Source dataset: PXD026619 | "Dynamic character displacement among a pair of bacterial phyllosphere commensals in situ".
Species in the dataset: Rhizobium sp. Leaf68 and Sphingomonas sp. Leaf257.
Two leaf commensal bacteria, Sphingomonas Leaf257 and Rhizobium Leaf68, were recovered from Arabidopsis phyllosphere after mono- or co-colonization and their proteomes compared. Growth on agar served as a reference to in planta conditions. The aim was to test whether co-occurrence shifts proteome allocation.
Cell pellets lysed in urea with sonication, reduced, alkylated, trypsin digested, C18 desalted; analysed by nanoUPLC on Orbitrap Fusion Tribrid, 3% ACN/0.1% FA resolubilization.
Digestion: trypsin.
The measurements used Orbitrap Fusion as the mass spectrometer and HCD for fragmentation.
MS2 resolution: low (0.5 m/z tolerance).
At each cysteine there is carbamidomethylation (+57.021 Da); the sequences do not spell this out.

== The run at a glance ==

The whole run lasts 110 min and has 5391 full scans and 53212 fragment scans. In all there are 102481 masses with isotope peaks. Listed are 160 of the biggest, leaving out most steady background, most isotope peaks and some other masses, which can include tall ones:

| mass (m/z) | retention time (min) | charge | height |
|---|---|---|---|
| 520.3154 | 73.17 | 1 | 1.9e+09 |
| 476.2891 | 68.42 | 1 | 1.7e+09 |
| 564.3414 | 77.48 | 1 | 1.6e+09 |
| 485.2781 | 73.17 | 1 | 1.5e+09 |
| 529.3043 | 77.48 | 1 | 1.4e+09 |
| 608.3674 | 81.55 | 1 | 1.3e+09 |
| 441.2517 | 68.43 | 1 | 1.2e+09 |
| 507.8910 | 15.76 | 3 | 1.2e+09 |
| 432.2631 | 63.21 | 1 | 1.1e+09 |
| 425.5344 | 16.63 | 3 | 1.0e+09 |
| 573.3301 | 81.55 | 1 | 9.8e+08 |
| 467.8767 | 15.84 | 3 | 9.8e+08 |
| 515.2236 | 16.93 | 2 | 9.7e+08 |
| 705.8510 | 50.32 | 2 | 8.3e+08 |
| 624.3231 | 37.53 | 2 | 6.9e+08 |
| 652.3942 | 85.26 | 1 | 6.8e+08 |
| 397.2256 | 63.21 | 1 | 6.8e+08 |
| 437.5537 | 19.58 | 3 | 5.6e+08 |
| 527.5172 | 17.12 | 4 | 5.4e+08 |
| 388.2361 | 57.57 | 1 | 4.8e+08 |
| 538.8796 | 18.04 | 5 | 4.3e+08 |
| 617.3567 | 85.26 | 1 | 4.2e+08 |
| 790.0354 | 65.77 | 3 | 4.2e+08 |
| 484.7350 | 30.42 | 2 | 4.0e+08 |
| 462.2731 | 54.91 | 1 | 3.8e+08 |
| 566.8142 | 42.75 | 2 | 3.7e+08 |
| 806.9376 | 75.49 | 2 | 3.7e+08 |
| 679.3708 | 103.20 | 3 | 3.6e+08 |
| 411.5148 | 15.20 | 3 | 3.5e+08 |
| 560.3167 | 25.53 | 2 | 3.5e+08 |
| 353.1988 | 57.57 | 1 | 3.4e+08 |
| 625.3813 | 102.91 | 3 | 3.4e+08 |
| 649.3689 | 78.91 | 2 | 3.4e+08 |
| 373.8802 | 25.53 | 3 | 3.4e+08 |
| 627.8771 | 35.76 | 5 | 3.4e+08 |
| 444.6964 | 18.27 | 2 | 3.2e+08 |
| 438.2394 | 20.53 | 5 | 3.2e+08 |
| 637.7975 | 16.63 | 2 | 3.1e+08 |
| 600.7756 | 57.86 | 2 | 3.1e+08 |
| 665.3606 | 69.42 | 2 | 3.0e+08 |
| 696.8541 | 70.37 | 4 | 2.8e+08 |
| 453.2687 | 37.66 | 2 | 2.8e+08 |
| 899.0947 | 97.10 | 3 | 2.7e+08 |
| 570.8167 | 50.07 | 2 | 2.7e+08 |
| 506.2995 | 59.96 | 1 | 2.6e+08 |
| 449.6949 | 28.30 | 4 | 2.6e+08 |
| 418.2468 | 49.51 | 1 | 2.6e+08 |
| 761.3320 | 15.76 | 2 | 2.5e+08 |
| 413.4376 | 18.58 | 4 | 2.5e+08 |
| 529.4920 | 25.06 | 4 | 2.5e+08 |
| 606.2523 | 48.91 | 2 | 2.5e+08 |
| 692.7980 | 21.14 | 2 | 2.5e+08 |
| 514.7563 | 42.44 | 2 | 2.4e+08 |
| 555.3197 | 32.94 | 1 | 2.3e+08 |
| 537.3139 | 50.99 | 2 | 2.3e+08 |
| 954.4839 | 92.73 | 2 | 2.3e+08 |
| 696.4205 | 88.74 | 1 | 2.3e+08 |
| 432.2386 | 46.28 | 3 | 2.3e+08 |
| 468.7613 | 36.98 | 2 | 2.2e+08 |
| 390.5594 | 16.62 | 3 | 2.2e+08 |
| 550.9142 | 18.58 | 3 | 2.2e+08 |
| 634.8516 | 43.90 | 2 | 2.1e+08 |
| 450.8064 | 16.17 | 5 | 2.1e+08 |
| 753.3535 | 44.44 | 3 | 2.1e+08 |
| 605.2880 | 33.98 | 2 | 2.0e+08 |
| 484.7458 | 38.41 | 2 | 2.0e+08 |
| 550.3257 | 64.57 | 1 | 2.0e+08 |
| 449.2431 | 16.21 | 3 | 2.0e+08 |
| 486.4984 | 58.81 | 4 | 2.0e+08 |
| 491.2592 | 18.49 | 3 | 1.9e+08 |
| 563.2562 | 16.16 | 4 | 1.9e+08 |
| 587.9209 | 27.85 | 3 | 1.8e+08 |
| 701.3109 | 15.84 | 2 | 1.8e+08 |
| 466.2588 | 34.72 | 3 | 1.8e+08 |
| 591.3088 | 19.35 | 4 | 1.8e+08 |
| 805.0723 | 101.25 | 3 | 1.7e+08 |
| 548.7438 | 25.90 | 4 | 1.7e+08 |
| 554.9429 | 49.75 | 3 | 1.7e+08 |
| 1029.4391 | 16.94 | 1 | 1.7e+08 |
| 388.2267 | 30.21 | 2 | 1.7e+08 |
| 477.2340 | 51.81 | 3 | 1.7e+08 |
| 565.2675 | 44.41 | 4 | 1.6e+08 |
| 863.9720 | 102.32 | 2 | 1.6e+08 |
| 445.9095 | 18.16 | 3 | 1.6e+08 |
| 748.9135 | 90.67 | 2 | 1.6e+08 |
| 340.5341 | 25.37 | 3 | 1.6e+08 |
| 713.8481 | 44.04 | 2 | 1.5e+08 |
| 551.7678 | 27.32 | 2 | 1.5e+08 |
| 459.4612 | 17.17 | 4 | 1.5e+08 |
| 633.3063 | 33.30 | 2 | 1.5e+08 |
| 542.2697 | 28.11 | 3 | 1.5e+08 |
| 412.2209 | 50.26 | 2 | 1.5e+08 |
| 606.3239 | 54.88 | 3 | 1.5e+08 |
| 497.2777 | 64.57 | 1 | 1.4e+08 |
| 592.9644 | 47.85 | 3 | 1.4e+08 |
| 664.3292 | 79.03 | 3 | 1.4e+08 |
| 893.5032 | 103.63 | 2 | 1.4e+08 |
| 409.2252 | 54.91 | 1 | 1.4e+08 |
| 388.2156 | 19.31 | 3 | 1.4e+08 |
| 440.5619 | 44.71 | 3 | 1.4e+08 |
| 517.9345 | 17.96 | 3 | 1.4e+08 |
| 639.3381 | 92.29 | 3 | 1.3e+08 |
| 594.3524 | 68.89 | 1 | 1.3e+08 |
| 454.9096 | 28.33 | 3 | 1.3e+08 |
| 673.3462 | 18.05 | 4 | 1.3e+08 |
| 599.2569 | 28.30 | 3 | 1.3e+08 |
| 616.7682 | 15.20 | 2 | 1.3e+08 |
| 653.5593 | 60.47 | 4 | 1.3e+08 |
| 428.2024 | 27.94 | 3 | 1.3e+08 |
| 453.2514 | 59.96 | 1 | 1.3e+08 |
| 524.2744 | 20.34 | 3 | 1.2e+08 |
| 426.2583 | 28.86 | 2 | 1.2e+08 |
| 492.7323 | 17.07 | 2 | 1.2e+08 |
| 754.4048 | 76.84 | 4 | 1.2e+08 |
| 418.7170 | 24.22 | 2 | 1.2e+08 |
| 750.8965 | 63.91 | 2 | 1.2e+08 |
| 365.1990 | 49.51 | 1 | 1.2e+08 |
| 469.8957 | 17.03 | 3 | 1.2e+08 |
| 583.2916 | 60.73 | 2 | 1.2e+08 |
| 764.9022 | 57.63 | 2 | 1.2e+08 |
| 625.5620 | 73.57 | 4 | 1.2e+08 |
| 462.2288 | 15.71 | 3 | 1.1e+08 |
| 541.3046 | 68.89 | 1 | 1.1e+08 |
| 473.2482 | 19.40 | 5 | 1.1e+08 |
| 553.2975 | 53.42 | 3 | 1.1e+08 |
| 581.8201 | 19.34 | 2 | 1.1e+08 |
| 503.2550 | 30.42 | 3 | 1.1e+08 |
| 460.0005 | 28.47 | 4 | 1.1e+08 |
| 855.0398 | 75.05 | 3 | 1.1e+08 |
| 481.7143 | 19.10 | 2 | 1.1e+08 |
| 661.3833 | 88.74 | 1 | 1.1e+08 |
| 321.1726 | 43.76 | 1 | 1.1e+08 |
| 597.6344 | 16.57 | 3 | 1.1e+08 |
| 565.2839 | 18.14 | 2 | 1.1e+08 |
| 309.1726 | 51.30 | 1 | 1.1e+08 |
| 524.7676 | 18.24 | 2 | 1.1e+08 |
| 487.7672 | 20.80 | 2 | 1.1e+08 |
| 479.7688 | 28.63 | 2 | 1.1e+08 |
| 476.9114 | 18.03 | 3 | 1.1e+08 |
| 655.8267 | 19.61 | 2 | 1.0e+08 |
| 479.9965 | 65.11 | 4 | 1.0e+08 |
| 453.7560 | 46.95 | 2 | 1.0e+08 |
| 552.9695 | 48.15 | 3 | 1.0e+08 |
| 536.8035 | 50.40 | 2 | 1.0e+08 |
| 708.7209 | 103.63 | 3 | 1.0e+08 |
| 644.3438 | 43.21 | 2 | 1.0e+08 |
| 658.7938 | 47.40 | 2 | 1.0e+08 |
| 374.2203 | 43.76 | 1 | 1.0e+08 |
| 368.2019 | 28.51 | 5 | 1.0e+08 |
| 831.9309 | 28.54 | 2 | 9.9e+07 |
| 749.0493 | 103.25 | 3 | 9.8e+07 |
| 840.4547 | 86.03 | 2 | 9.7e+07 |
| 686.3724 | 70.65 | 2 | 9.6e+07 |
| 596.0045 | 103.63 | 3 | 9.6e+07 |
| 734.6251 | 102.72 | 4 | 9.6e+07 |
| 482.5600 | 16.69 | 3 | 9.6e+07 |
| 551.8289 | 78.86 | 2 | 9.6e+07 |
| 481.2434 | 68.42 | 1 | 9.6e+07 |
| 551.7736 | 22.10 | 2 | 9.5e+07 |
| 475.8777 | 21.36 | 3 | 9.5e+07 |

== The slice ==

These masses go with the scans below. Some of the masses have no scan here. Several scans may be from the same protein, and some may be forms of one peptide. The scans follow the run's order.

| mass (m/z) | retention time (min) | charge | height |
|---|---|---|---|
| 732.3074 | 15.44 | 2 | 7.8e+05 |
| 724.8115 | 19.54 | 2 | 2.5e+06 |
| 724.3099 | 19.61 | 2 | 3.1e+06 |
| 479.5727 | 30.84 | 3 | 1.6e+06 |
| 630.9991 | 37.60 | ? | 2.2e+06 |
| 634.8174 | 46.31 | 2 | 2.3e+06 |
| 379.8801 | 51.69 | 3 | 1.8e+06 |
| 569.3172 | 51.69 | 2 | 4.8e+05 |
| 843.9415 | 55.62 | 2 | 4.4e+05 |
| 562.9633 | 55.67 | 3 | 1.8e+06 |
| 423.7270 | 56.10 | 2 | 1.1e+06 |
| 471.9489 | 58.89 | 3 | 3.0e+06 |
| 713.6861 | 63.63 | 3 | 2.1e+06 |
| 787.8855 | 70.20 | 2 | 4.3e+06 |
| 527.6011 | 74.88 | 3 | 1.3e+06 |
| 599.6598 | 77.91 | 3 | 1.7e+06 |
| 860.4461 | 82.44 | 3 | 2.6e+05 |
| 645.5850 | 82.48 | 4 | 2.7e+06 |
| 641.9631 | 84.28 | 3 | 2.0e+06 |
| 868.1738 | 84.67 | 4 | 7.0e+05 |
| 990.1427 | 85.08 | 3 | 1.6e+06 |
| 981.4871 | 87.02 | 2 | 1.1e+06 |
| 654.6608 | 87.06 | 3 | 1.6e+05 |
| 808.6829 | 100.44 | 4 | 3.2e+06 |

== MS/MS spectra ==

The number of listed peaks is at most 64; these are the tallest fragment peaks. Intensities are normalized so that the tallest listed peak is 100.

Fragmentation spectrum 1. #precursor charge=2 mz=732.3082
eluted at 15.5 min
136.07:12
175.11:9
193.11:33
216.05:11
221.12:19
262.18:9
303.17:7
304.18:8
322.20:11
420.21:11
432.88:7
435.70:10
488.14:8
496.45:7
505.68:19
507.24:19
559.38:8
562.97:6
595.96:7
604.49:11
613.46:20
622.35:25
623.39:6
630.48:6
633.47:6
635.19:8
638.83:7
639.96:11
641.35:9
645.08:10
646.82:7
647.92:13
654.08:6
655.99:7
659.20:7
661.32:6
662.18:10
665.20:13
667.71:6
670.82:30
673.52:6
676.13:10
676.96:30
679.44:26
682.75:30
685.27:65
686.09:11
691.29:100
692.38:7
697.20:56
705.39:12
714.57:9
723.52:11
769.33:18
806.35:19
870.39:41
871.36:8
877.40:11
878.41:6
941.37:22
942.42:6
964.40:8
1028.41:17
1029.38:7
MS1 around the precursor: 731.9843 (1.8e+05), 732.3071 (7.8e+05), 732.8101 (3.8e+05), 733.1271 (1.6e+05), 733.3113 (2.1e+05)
Peaks accounted for: 136.07 is immonium Y | 175.11 is y1 | 193.11 is a2 | 221.12 is b2 | 262.18 is y2 | 304.18 is b3-18 | 322.20 is b3 | 420.21 is y4 | 435.70 is y8(2+) | 507.24 is y5 | 622.35 is y6 | 623.39 is y6+i | 723.52 is precursor-18(2+) | 769.33 is y7 | 870.39 is y8 | 871.36 is y8+i | 941.37 is y9 | 942.42 is y9+i | 1028.41 is y10 | 1029.38 is y10+i
ID: GYTNSATM(ox)DSSASR
Match confidence: near certain
Other candidates: none in contention

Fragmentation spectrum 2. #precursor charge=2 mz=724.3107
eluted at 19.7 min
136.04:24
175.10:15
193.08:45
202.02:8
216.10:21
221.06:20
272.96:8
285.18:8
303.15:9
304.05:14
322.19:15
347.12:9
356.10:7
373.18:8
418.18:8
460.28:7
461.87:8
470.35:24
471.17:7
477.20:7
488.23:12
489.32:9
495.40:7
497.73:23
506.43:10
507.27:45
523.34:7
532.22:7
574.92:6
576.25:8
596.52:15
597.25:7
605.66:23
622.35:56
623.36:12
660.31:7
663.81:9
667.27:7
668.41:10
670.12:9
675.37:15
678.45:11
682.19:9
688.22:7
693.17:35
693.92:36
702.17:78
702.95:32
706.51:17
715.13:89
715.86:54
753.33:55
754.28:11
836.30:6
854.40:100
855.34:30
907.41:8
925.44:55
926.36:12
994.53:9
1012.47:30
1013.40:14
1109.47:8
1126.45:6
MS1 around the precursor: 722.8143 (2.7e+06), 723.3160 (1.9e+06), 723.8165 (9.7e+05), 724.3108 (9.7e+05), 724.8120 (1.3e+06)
Compared with scan 1, this peptide measures about 16.00 Da lighter. The peaks in common include scan 1's b2, b3, y1, y5 and y6. Shifted by that mass: scan 1's y7 to 753.33, y8 to 854.40, y9 to 925.44, y10 to 1012.47.
Peaks accounted for: 136.04 is immonium Y | 175.10 is y1 | 193.08 is a2 | 221.06 is b2 | 322.19 is b3 | 418.18 is b4-18 | 497.73 is y10-18(2+) | 507.27 is y5 | 523.34 is b5 | 576.25 is b6-18 | 622.35 is y6 | 623.36 is y6+i | 667.27 is a7 | 715.13 is precursor-18(2+) | 753.33 is y7 | 754.28 is y7+i | 836.30 is y8-18 | 854.40 is y8 | 855.34 is y8+i | 907.41 is y9-18 | 925.44 is y9 | 926.36 is y9+i | 994.53 is y10-18 | 1012.47 is y10 | 1013.40 is y10+i | 1109.47 is y11-17 | 1126.45 is y11
ID: GYTNSATMDSSASR
Match confidence: near certain
Other candidates: none in contention

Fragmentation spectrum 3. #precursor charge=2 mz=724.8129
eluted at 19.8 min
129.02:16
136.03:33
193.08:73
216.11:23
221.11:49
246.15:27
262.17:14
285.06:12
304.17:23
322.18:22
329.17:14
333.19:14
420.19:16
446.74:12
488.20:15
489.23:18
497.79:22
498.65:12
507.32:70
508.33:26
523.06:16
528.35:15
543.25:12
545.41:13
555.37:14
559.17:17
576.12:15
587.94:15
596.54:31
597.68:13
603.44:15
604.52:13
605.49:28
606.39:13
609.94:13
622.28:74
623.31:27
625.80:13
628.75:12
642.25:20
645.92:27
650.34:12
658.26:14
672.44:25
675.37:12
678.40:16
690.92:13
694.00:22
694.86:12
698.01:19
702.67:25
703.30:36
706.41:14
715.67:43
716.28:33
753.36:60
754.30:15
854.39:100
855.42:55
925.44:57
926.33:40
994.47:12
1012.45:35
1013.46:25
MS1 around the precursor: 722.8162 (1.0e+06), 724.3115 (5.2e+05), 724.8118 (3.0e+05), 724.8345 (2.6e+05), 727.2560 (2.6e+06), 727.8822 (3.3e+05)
Peaks accounted for: 136.03 is immonium Y | 193.08 is a2 | 221.11 is b2 | 262.17 is y2 | 304.17 is b3-18 | 322.18 is b3 | 333.19 is y3 | 420.19 is y4 | 489.23 is y5-18 | 507.32 is y5 | 508.33 is y5+i | 622.28 is y6 | 623.31 is y6+i | 715.67 is precursor-18(2+) | 716.28 is precursor-17(2+) | 753.36 is y7 | 754.30 is y7+i | 854.39 is y8 | 855.42 is y8+i | 925.44 is y9 | 926.33 is y9+i | 994.47 is y10-18 | 1012.45 is y10 | 1013.46 is y10+i
ID: GYTNSATMDSSASR isolated at M+1
Match confidence: near certain
Other candidates: none in contention

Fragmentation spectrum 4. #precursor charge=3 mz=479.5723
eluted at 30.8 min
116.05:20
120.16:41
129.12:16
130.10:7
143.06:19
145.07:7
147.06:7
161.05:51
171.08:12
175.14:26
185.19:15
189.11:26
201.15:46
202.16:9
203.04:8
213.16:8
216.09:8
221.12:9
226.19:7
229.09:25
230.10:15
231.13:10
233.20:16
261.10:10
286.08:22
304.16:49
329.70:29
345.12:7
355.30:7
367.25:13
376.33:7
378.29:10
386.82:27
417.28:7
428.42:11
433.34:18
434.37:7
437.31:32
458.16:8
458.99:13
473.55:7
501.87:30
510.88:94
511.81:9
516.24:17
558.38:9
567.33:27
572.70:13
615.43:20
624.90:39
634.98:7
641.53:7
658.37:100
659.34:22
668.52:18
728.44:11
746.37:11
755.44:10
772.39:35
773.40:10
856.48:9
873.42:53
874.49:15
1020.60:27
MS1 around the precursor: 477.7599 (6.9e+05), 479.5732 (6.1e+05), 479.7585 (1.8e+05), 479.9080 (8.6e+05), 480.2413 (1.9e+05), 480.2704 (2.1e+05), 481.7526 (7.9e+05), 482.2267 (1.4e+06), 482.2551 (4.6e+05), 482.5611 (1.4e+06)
Peaks accounted for: 120.16 is immonium F | 161.05 is a2 | 171.08 is b2-18 | 175.14 is y1 | 189.11 is b2 | 286.08 is b3-18 or y2-18 | 304.16 is y2 or b3 | 329.70 is y5(2+) | 386.82 is y6(2+) | 417.28 is b4 | 428.42 is y7-18(2+) | 433.34 is y3 | 434.37 is y3+i | 437.31 is y7(2+) | 473.55 is precursor-18(3+) | 501.87 is y8-18(2+) | 510.88 is y8(2+) | 558.38 is b10-18(2+) or y9-18(2+) | 567.33 is y9(2+) or b10(2+) | 624.90 is y10(2+) | 658.37 is y5 | 659.34 is y5+i | 668.52 is y11(2+) | 772.39 is y6 | 773.40 is y6+i | 856.48 is y7-17 | 873.42 is y7 | 874.49 is y7+i | 1020.60 is y8
ID: TSDIFTNPKEER
Match confidence: near certain
Other candidates: none in contention

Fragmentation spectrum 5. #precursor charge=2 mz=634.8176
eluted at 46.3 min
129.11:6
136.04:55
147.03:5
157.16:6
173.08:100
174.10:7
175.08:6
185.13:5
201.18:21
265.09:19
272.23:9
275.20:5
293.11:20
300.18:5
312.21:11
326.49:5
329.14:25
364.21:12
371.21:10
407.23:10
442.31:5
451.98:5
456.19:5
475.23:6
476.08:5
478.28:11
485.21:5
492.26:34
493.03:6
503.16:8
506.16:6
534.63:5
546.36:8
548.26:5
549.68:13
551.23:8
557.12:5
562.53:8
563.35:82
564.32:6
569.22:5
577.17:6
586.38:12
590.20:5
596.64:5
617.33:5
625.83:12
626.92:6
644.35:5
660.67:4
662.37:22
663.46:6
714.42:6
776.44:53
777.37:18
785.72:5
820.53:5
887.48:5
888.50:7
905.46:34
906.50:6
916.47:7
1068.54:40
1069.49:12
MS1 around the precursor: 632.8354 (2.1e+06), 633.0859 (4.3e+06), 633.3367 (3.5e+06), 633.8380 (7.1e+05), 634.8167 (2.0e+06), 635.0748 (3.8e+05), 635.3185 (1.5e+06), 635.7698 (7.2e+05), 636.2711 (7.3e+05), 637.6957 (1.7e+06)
Peaks accounted for: 136.04 is immonium Y | 157.16 is y1-18 | 173.08 is a2 | 201.18 is b2 | 272.23 is y2 | 312.21 is y3-17 | 329.14 is y3 | 364.21 is b3 | 492.26 is y4 | 546.36 is y5-17 | 563.35 is y5 | 564.32 is y5+i | 590.20 is b5-17 | 625.83 is precursor-18(2+) | 644.35 is y6-18 | 662.37 is y6 | 663.46 is y6+i | 776.44 is y7 | 887.48 is y8-18 | 888.50 is y8-17 | 905.46 is y8 | 906.50 is y8+i | 1068.54 is y9 | 1069.49 is y9+i
ID: SIYENVAYGPR
Match confidence: near certain
Other candidates: none in contention

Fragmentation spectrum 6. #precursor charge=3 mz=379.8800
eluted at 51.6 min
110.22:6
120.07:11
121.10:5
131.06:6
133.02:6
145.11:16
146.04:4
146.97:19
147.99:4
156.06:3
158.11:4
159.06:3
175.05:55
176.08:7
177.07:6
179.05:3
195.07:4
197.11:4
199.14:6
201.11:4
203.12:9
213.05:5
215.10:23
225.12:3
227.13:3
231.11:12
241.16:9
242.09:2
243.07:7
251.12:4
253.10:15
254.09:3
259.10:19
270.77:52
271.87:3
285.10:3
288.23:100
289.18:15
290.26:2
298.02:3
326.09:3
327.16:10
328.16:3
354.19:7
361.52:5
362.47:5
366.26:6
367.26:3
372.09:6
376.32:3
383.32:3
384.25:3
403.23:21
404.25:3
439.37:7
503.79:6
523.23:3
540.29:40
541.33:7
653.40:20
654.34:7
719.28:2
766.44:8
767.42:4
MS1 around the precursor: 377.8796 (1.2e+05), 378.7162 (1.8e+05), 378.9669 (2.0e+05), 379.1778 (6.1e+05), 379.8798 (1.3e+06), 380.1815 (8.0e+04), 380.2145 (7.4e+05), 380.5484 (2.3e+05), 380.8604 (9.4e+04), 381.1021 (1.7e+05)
Peaks accounted for: 158.11 is y1-17 | 175.05 is y1 | 215.10 is a2 | 225.12 is b2-18 | 270.77 is y4(2+) | 288.23 is y2 | 327.16 is y5(2+) | 354.19 is b3-18 | 372.09 is b3 | 403.23 is y3 | 404.25 is y3+i | 540.29 is y4 | 541.33 is y4+i | 653.40 is y5 | 654.34 is y5+i | 766.44 is y6 | 767.42 is y6+i
ID: IEELIHDLR
Match confidence: near certain
Other candidates: none in contention

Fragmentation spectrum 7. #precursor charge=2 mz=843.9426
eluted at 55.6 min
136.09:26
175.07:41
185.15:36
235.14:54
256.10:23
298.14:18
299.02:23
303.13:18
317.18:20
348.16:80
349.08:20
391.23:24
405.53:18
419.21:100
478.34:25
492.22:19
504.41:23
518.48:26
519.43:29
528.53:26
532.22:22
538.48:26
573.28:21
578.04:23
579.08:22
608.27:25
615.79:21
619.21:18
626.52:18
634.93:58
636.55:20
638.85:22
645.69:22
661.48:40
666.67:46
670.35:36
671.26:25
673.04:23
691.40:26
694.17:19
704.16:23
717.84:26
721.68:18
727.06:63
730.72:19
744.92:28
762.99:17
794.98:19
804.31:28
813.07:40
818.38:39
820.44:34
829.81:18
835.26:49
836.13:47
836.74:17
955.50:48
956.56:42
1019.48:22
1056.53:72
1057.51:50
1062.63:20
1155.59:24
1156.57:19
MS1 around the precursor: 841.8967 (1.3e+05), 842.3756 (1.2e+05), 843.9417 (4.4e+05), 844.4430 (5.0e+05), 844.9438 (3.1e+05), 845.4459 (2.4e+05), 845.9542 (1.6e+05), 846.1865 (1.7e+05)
Peaks accounted for: 175.07 is y1 | 235.14 is b2 | 317.18 is y3 | 348.16 is b3 | 391.23 is a4 | 419.21 is b4 | 478.34 is y8(2+) | 492.22 is b9(2+) | 504.41 is a5 | 532.22 is b5 | 573.28 is y5 | 634.93 is y11(2+) | 670.35 is y12(2+) | 727.06 is y13(2+) | 818.38 is y7 | 835.26 is precursor-18(2+) | 955.50 is y8 | 1056.53 is y9 | 1057.51 is y9+i | 1155.59 is y10 | 1156.57 is y10+i
ID: YAIAIVTHNMQQAAR
Match confidence: near certain
Other candidates: none in contention

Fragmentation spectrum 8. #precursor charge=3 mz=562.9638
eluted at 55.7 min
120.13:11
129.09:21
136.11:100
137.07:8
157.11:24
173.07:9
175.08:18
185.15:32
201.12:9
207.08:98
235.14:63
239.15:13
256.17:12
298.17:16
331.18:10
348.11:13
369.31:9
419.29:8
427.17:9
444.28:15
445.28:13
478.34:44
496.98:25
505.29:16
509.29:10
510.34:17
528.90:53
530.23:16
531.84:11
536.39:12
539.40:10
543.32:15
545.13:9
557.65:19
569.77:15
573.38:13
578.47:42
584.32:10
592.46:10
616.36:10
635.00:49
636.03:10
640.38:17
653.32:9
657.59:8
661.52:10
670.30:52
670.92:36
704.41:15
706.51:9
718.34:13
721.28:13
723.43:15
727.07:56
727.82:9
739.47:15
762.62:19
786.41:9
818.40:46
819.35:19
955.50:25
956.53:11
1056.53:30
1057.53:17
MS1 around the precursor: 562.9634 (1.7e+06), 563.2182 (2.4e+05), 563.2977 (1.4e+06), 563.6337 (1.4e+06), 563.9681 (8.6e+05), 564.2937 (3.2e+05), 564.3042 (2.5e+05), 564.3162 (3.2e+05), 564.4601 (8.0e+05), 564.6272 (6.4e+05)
Same neutral mass as scan 7, at another charge and at about the same time. Recurring here: scan 7's y5, y7, y8, y8(2+), y9, y11(2+), y12(2+) and y13(2+).
Peaks accounted for: 136.11 is immonium Y | 157.11 is y1-18 | 175.08 is y1 | 207.08 is a2 | 235.14 is b2 | 419.29 is b4 | 445.28 is y4 | 478.34 is y8(2+) | 528.90 is y9(2+) | 573.38 is y5 | 578.47 is y10(2+) | 635.00 is y11(2+) | 670.30 is y12(2+) | 704.41 is y6 | 727.07 is y13(2+) | 762.62 is y14(2+) | 818.40 is y7 | 819.35 is y7+i | 955.50 is y8 | 956.53 is y8+i | 1056.53 is y9 | 1057.53 is y9+i
ID: YAIAIVTHNMQQAAR
Match confidence: near certain
Other candidates: none in contention

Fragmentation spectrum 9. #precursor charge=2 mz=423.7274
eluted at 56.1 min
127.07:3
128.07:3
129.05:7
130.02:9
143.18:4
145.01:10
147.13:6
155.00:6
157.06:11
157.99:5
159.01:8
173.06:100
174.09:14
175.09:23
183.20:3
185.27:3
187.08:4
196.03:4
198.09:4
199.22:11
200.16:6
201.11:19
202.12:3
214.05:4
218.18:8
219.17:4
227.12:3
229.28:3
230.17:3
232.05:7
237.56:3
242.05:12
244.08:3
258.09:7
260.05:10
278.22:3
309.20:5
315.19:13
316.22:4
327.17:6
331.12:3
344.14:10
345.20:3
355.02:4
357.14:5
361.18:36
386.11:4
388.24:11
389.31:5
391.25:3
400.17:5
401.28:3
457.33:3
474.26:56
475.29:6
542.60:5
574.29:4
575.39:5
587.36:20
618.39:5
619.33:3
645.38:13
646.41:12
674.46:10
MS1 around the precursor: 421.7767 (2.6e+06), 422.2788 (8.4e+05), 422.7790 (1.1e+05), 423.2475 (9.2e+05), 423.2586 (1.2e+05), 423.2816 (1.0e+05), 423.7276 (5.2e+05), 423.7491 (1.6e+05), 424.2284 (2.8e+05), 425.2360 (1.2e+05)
Peaks accounted for: 145.01 is a2 | 155.00 is b2-18 | 157.06 is y1-18 | 159.01 is immonium W | 173.06 is b2 | 175.09 is y1 | 232.05 is a3 | 242.05 is b3-18 | 260.05 is b3 | 344.14 is y2-17 | 361.18 is y2 | 474.26 is y3 | 475.29 is y3+i | 587.36 is y4 | 674.46 is y5
ID: DGSLIWR
Match confidence: near certain
Other candidates: none in contention

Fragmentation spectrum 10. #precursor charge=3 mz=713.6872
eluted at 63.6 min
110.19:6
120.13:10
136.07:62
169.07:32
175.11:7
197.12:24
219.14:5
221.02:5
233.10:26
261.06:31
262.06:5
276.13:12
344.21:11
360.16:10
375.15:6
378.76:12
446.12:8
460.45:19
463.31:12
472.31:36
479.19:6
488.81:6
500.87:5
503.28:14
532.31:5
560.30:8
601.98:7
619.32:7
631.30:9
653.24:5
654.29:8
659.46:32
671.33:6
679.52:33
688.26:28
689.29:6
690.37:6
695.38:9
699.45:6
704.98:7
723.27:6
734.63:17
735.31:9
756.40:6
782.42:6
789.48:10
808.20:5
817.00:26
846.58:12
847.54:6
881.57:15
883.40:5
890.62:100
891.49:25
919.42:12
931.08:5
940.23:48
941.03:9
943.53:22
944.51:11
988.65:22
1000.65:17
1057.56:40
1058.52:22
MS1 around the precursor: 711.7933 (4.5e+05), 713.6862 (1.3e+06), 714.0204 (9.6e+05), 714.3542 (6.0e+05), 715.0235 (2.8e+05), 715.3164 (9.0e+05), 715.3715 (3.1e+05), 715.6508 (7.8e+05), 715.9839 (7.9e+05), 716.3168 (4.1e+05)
Peaks accounted for: 110.19 is immonium H | 120.13 is immonium F | 136.07 is immonium Y | 175.11 is y1 | 233.10 is a2 | 261.06 is b2 | 276.13 is y2 | 360.16 is b3 | 375.15 is y3 | 460.45 is b7(2+) | 463.31 is y9-18(2+) | 472.31 is y9(2+) | 500.87 is y10(2+) | 503.28 is y4 | 601.98 is y12-18(2+) | 631.30 is y5 | 654.29 is b5 | 659.46 is y18(3+) | 671.33 is y6-17 | 679.52 is y13(2+) | 688.26 is y6 | 689.29 is y6+i | 782.42 is b6 | 789.48 is y7 | 817.00 is y15(2+) | 846.58 is y8 | 847.54 is y8+i | 881.57 is y16-18(2+) | 883.40 is b16(2+) | 890.62 is y16(2+) | 919.42 is b7 | 931.08 is y17-18(2+) | 940.23 is y17(2+) | 943.53 is y9 | 944.51 is y9+i | 988.65 is y18(2+) | 1000.65 is y10 | 1057.56 is y11 | 1058.52 is y11+i
ID: YPVFFQHYGGPGTGQQVTR
Match confidence: near certain
Other candidates: none in contention

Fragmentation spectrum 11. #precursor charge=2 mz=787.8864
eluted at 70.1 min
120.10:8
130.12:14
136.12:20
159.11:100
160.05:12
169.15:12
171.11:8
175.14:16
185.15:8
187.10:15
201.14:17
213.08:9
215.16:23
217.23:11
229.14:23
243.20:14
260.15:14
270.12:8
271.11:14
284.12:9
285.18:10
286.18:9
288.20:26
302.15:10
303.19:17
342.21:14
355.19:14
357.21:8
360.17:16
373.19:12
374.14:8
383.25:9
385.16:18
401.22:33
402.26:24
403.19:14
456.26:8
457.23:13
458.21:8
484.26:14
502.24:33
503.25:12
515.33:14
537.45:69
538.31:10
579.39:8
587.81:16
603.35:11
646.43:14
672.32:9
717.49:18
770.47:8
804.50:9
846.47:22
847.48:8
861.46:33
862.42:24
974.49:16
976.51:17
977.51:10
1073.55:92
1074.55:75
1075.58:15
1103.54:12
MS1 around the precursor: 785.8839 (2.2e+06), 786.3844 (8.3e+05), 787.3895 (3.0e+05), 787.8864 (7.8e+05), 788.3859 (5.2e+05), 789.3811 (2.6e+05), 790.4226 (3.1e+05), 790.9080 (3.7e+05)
Peaks accounted for: 159.11 is immonium W | 175.14 is y1 | 187.10 is a2 | 215.16 is b2 | 285.18 is y2-18 | 303.19 is y2 | 373.19 is a3 | 383.25 is b3-18 | 401.22 is b3 | 402.26 is y3 | 484.26 is b4-18 | 502.24 is b4 | 503.25 is b4+i | 515.33 is y4 | 537.45 is y10(2+) | 587.81 is y11(2+) | 646.43 is y5 | 717.49 is y6 | 804.50 is y7 | 861.46 is y8 | 862.42 is y8+i | 976.51 is y9 | 977.51 is y9+i | 1073.55 is y10 | 1074.55 is y10+i
ID: VDWTPDGSAMLVQR
Match confidence: near certain
Other candidates: none in contention

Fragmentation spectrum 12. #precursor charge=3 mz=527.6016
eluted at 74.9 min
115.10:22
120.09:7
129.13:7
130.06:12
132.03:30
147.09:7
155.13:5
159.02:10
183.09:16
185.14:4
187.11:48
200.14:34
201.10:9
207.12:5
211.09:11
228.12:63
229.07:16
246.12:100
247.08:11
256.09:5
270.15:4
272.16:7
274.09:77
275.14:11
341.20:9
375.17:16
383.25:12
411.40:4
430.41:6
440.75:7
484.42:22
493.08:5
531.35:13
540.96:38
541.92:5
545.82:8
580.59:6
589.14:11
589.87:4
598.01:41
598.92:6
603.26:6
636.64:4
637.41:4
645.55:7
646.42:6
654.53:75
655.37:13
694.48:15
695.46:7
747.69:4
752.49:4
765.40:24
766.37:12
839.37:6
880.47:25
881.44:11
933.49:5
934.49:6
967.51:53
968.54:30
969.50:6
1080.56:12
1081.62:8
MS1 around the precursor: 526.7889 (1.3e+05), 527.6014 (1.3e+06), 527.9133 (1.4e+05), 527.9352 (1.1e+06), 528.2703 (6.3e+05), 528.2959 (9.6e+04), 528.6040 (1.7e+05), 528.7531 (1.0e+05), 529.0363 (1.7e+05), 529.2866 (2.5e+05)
Peaks accounted for: 129.13 is y1-18 | 130.06 is y1-17 | 147.09 is y1 | 159.02 is immonium W | 246.12 is a2 | 274.09 is b2 | 375.17 is y3 | 383.25 is y6(2+) | 440.75 is y7(2+) | 484.42 is y8(2+) | 531.35 is y4 | 540.96 is y9(2+) | 598.01 is y10(2+) | 654.53 is y11(2+) | 694.48 is y5 | 695.46 is y5+i | 747.69 is y12(2+) | 765.40 is y6 | 766.37 is y6+i | 880.47 is y7 | 881.44 is y7+i | 967.51 is y8 | 968.54 is y8+i | 1080.56 is y9 | 1081.62 is y9+i
ID: SWLNLSDAYRPMK
Match confidence: near certain
Other candidates: none in contention

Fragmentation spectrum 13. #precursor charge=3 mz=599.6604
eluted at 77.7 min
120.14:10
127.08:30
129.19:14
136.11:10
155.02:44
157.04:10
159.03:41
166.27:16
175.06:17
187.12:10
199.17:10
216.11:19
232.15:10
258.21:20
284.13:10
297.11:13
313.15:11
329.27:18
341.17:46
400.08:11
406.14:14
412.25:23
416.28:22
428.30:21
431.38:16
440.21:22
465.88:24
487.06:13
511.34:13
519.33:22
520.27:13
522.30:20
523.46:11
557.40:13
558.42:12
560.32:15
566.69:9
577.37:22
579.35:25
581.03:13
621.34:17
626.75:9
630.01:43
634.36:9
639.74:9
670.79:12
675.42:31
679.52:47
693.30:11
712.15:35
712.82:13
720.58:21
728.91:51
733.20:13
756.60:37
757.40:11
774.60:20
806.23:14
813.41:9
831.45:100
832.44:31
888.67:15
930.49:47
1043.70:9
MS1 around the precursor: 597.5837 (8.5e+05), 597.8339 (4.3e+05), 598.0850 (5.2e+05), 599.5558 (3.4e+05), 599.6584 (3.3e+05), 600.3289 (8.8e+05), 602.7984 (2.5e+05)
Peaks accounted for: 127.08 is a2 | 155.02 is b2 | 159.03 is immonium W | 175.06 is y1 | 216.11 is y4(2+) | 232.15 is y2 | 313.15 is a3 | 341.17 is b3 | 412.25 is a4 | 416.28 is y8(2+) | 431.38 is y4 | 440.21 is b4 | 465.88 is y9(2+) | 511.34 is a5 | 522.30 is y10(2+) | 560.32 is y5 | 579.35 is y11(2+) | 630.01 is y12(2+) | 675.42 is y6 | 679.52 is y13(2+) | 728.91 is y14(2+) | 774.60 is b15-18(2+) or y7 | 831.45 is y8 | 832.44 is y8+i | 930.49 is y9 | 1043.70 is y10
ID: GPWVVTNLVGVDEAKGR
Match confidence: near certain
Other candidates: none in contention

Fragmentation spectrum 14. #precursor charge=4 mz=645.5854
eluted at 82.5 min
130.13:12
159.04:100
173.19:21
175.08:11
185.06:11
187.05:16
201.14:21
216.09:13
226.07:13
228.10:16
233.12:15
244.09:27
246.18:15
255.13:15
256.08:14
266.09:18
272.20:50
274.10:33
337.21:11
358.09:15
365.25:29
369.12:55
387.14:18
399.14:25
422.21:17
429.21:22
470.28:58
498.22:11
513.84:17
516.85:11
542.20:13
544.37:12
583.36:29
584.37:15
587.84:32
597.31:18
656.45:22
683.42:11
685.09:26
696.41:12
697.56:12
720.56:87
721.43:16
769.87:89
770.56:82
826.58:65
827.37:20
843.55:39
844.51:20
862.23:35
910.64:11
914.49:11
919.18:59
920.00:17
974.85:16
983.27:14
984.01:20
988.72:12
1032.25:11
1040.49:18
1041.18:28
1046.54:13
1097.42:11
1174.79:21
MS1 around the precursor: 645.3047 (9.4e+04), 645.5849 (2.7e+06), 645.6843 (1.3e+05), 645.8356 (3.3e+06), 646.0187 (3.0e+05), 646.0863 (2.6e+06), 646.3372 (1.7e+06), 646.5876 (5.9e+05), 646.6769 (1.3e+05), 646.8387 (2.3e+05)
Peaks accounted for: 159.04 is immonium W | 173.19 is a2 | 175.08 is y1 | 201.14 is b2 | 369.12 is b3-18 | 387.14 is b3 | 399.14 is y3 | 422.21 is y7(2+) | 470.28 is y4 | 513.84 is y14(3+) | 583.36 is y5 | 587.84 is y10(2+) | 597.31 is b5-17 or b11-18(2+) | 656.45 is y11(2+) | 685.09 is y12(2+) | 720.56 is y13(2+) | 769.87 is y14(2+) | 826.58 is y15(2+) | 843.55 is y7 | 844.51 is y7+i | 862.23 is y16(2+) | 914.49 is y8 | 919.18 is y17(2+) | 1040.49 is y19(2+) | 1097.42 is y20(2+) | 1174.79 is y10
ID: LSWINENAIVAGHPYAPYLASHR
Match confidence: near certain
Other candidates: none in contention

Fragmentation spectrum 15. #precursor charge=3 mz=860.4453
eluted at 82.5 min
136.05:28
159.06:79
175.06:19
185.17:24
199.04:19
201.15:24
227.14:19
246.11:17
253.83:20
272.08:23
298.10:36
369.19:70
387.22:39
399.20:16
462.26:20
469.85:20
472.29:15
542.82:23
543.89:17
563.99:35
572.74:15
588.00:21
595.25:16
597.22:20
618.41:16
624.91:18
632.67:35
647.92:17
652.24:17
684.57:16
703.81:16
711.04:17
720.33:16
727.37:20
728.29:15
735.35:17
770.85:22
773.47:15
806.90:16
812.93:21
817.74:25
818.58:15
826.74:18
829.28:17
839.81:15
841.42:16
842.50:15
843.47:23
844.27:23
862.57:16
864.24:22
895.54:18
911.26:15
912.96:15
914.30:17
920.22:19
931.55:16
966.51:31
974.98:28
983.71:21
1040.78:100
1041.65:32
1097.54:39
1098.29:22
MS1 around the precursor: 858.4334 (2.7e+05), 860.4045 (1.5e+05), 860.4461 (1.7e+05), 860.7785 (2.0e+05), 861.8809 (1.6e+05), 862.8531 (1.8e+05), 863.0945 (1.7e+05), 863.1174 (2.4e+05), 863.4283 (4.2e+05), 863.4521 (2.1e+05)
The same neutral mass as scan 14, at another charge and at about the same time. Shared peaks include that scan's y1, y3, y7, y10(2+), y13(2+), y15(2+), y19(2+) and y20(2+).
Peaks accounted for: 136.05 is immonium Y | 159.06 is immonium W | 175.06 is y1 | 201.15 is b2 | 369.19 is b3-18 | 387.22 is b3 | 399.20 is y3 | 588.00 is y10(2+) | 720.33 is y13(2+) | 826.74 is y15(2+) | 843.47 is y7 | 983.71 is y18(2+) | 1040.78 is y19(2+) | 1097.54 is y20(2+)
ID: LSWINENAIVAGHPYAPYLASHR
Match confidence: near certain
Other candidates: none in contention

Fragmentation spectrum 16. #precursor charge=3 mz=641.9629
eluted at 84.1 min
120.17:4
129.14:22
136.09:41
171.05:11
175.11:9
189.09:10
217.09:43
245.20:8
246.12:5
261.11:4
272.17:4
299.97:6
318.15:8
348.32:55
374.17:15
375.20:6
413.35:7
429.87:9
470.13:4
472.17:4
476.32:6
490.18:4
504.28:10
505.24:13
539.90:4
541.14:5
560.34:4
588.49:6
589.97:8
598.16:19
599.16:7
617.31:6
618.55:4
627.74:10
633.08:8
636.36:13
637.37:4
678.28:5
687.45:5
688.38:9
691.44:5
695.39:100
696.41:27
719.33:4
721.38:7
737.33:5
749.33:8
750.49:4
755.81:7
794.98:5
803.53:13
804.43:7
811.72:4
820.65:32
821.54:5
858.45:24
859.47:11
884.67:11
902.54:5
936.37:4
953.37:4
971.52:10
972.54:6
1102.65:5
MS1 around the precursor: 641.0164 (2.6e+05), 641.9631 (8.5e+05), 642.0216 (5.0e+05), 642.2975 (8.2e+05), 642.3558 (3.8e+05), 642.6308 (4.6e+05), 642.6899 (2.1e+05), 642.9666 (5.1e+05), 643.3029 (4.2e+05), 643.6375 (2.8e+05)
Peaks accounted for: 120.17 is immonium F | 136.09 is immonium Y | 175.11 is y1 | 189.09 is a2 | 217.09 is b2 | 318.15 is b3 | 348.32 is y6(2+) | 413.35 is y3 | 429.87 is y7(2+) | 504.28 is y12(3+) | 617.31 is y10(2+) | 636.36 is precursor-18(3+) | 691.44 is b6 | 695.39 is y6 | 696.41 is y6+i | 858.45 is y7 | 859.47 is y7+i | 953.37 is b8 | 971.52 is y8 | 972.54 is y8+i | 1102.65 is y9
ID: TDTPFEMMLYPGQTHR
Match confidence: near certain
Other candidates: none in contention

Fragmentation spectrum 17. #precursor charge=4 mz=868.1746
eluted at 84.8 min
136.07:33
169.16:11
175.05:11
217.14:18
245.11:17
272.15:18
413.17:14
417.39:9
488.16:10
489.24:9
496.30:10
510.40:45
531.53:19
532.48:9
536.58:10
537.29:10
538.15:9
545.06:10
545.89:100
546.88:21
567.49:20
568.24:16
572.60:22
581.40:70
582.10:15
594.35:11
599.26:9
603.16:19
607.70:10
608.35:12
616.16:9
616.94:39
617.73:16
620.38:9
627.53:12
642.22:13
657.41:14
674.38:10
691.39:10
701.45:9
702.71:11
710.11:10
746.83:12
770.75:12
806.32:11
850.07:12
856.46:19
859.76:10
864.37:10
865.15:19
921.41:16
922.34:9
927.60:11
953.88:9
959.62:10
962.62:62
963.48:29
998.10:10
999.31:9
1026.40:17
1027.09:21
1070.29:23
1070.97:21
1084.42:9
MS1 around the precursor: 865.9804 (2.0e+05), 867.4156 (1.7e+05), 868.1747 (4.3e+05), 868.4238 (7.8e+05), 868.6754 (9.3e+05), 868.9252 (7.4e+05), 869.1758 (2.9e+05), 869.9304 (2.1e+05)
Peaks accounted for: 136.07 is immonium Y | 175.05 is y1 | 217.14 is a2 | 245.11 is b2 | 510.40 is b9(2+) | 545.89 is b10(2+) | 568.24 is y4 | 581.40 is b11(2+) | 599.26 is y9(2+) | 616.94 is b12(2+) | 806.32 is y6 | 856.46 is b8 | 921.41 is y7 | 922.34 is y7+i | 962.62 is y15(2+) | 998.10 is y16(2+) | 1026.40 is y17(2+) | 1084.42 is y8
ID: MLEKTPGVYAAAVSGAPVTDWQLYDTHYTER
Match confidence: near certain
Other candidates: none in contention

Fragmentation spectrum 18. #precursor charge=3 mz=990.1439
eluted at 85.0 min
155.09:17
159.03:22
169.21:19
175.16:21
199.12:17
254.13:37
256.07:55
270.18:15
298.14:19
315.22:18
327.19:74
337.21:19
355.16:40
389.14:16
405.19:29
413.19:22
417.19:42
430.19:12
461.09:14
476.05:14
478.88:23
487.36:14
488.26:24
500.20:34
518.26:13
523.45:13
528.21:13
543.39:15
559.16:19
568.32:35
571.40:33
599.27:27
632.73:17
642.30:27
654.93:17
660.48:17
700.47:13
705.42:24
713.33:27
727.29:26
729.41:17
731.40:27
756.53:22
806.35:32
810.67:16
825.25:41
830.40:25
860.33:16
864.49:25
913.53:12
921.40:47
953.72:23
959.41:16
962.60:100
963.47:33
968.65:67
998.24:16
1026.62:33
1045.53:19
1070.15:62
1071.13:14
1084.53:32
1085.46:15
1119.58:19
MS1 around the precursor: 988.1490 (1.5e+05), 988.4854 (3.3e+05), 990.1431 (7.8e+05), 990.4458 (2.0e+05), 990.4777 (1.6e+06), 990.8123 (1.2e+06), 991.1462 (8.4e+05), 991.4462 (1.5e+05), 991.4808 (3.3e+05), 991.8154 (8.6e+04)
Relative to scan 17, the neutral mass is about 501.26 Da lighter. Recurring here: that scan's y4, y6, y7, y8, y9(2+), y15(2+), y16(2+) and y17(2+). Moved by the same mass: that scan's b8 to 355.16 (b4 here).
Peaks accounted for: 159.03 is immonium W | 175.16 is y1 | 199.12 is b2 | 256.07 is b3 | 327.19 is a4 | 337.21 is b4-18 | 355.16 is b4 | 405.19 is y3 | 500.20 is b5-18 | 518.26 is b5 | 568.32 is y4 | 599.27 is y9(2+) | 642.30 is b7-18 or y15(3+) | 705.42 is y5 | 713.33 is b8-18 | 729.41 is b16(2+) | 731.40 is b8 | 756.53 is y11(2+) | 806.35 is y6 | 830.40 is b9 | 864.49 is y13(2+) | 921.40 is y7 | 962.60 is y15(2+) | 998.24 is y16(2+) | 1026.62 is y17(2+) | 1045.53 is b12 | 1070.15 is y18(2+) | 1084.53 is y8 | 1085.46 is y8+i | 1119.58 is y19(2+)
ID: TPGVYAAAVSGAPVTDWQLYDTHYTER
Match confidence: near certain
Other candidates: none in contention

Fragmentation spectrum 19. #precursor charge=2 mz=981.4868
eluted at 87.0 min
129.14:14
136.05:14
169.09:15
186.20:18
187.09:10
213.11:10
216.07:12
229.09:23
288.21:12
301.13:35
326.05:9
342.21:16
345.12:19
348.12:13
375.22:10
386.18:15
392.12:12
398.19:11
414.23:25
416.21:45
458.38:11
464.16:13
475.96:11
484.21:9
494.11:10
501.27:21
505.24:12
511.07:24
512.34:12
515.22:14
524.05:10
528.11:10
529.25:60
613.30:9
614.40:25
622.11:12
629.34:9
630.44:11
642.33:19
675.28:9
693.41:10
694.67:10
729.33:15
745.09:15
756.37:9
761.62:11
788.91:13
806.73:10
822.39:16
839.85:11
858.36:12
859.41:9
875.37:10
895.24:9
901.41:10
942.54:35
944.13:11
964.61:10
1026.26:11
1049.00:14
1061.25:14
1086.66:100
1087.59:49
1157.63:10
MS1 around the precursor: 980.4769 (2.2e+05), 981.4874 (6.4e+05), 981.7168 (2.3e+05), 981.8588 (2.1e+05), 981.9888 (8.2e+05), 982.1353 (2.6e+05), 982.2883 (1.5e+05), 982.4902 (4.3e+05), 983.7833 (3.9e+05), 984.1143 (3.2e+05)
Peaks accounted for: 136.05 is immonium Y | 229.09 is b2 | 288.21 is y2 | 386.18 is a4 | 398.19 is y3-18 | 414.23 is b4 | 416.21 is y3 | 501.27 is a5 | 515.22 is y4 | 529.25 is b5 | 614.40 is y5 | 642.33 is b6 | 729.33 is y6 | 858.36 is b8-18 | 1086.66 is y9 | 1087.59 is y9+i | 1157.63 is y10
ID: LDGQDIYAPEMDVVQLR
Match confidence: near certain
Other candidates: none in contention

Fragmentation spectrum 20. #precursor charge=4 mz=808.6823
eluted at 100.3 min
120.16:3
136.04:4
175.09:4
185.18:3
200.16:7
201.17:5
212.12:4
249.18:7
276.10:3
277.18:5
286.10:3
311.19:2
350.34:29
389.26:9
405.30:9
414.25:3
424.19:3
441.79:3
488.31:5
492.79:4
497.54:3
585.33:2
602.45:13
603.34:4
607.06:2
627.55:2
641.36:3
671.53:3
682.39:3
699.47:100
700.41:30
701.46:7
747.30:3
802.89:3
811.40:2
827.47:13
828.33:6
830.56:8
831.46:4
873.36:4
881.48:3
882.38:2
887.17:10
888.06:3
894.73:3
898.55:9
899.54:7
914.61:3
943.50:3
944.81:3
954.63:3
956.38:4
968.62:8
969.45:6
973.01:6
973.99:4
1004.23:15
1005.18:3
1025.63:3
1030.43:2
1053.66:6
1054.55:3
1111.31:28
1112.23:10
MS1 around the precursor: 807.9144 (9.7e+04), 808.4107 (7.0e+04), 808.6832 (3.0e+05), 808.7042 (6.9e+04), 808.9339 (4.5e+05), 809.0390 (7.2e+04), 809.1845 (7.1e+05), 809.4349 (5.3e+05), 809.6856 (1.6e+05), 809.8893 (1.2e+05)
Peaks accounted for: 120.16 is immonium F | 136.04 is immonium Y | 175.09 is y1 | 249.18 is a2 | 276.10 is y2 | 277.18 is b2 | 350.34 is y6(2+) | 389.26 is y3 | 414.25 is y7(2+) | 424.19 is b3 | 488.31 is y4 | 585.33 is y5-17 | 602.45 is y5 | 603.34 is y5+i | 682.39 is y6-17 | 699.47 is y6 | 700.41 is y6+i | 827.47 is y7 | 828.33 is y7+i | 830.56 is b14(2+) | 881.48 is y8-17 | 887.17 is b15(2+) | 898.55 is y8 | 968.62 is b16(2+) | 1004.23 is b17(2+) | 1111.31 is b19(2+)
ID: LYFTGLKDDVLEQHLYAVDIAQPNVITR
Match confidence: near certain
Other candidates: none in contention

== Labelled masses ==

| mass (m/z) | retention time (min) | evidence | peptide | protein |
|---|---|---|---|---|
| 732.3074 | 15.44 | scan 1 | GYTNSATM(ox)DSSASR | Peptidase S9 (A0A147J246) |
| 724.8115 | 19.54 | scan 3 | GYTNSATMDSSASR isolated at M+1 | Peptidase S9 (A0A147J246) |
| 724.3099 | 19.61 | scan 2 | GYTNSATMDSSASR | Peptidase S9 (A0A147J246) |
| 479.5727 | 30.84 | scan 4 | TSDIFTNPKEER | pstB |
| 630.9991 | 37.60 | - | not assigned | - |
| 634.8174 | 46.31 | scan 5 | SIYENVAYGPR | pstB |
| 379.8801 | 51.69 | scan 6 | IEELIHDLR | pstB |
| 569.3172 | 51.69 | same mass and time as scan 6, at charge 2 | IEELIHDLR | pstB |
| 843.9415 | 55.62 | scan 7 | YAIAIVTHNMQQAAR | pstB |
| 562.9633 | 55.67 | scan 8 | YAIAIVTHNMQQAAR | pstB |
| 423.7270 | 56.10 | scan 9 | DGSLIWR | Peptidase S9 (A0A147J246) |
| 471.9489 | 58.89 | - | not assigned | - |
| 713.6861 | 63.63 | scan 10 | YPVFFQHYGGPGTGQQVTR | Peptidase S9 (A0A147J246) |
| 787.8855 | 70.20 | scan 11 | VDWTPDGSAMLVQR | Peptidase S9 (A0A147J246) |
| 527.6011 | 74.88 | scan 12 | SWLNLSDAYRPMK | Peptidase S9 (A0A147J246) |
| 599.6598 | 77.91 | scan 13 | GPWVVTNLVGVDEAKGR | Peptidase S9 (A0A147J246) |
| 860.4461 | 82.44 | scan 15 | LSWINENAIVAGHPYAPYLASHR | Peptidase S9 (A0A147J246) |
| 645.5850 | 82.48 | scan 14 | LSWINENAIVAGHPYAPYLASHR | Peptidase S9 (A0A147J246) |
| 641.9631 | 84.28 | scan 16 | TDTPFEMMLYPGQTHR | Peptidase S9 (A0A147J246) |
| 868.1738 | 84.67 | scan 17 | MLEKTPGVYAAAVSGAPVTDWQLYDTHYTER | Peptidase S9 (A0A147J246) |
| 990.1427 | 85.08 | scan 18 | TPGVYAAAVSGAPVTDWQLYDTHYTER | Peptidase S9 (A0A147J246) |
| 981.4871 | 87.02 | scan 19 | LDGQDIYAPEMDVVQLR | pstB |
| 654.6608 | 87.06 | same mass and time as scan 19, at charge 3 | LDGQDIYAPEMDVVQLR | pstB |
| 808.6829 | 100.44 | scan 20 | LYFTGLKDDVLEQHLYAVDIAQPNVITR | Peptidase S9 (A0A147J246) |

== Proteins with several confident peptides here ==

- Scans 1, 2, 3, 9, 10, 11, 12, 13, 14, 15, 16, 17, 18 and 20: 11 peptides of Peptidase S9 (SB4_03005, A0A147J246, Sphingomonas sanguinis). These scans cover residues 304-317, 349-368, 391-435, 440-453, 477-499, 529-547, 628-658 and 712-727 of its 756 residues.
- Scans 4, 5, 6, 7, 8 and 19: 5 peptides of Phosphate ABC transporter ATP-binding protein PstB (pstB, A0ABU5LKR6, Sphingomonas sanguinis). These scans cover residues 69-85, 101-111, 188-196, 199-213 and 232-243 of its 253 residues.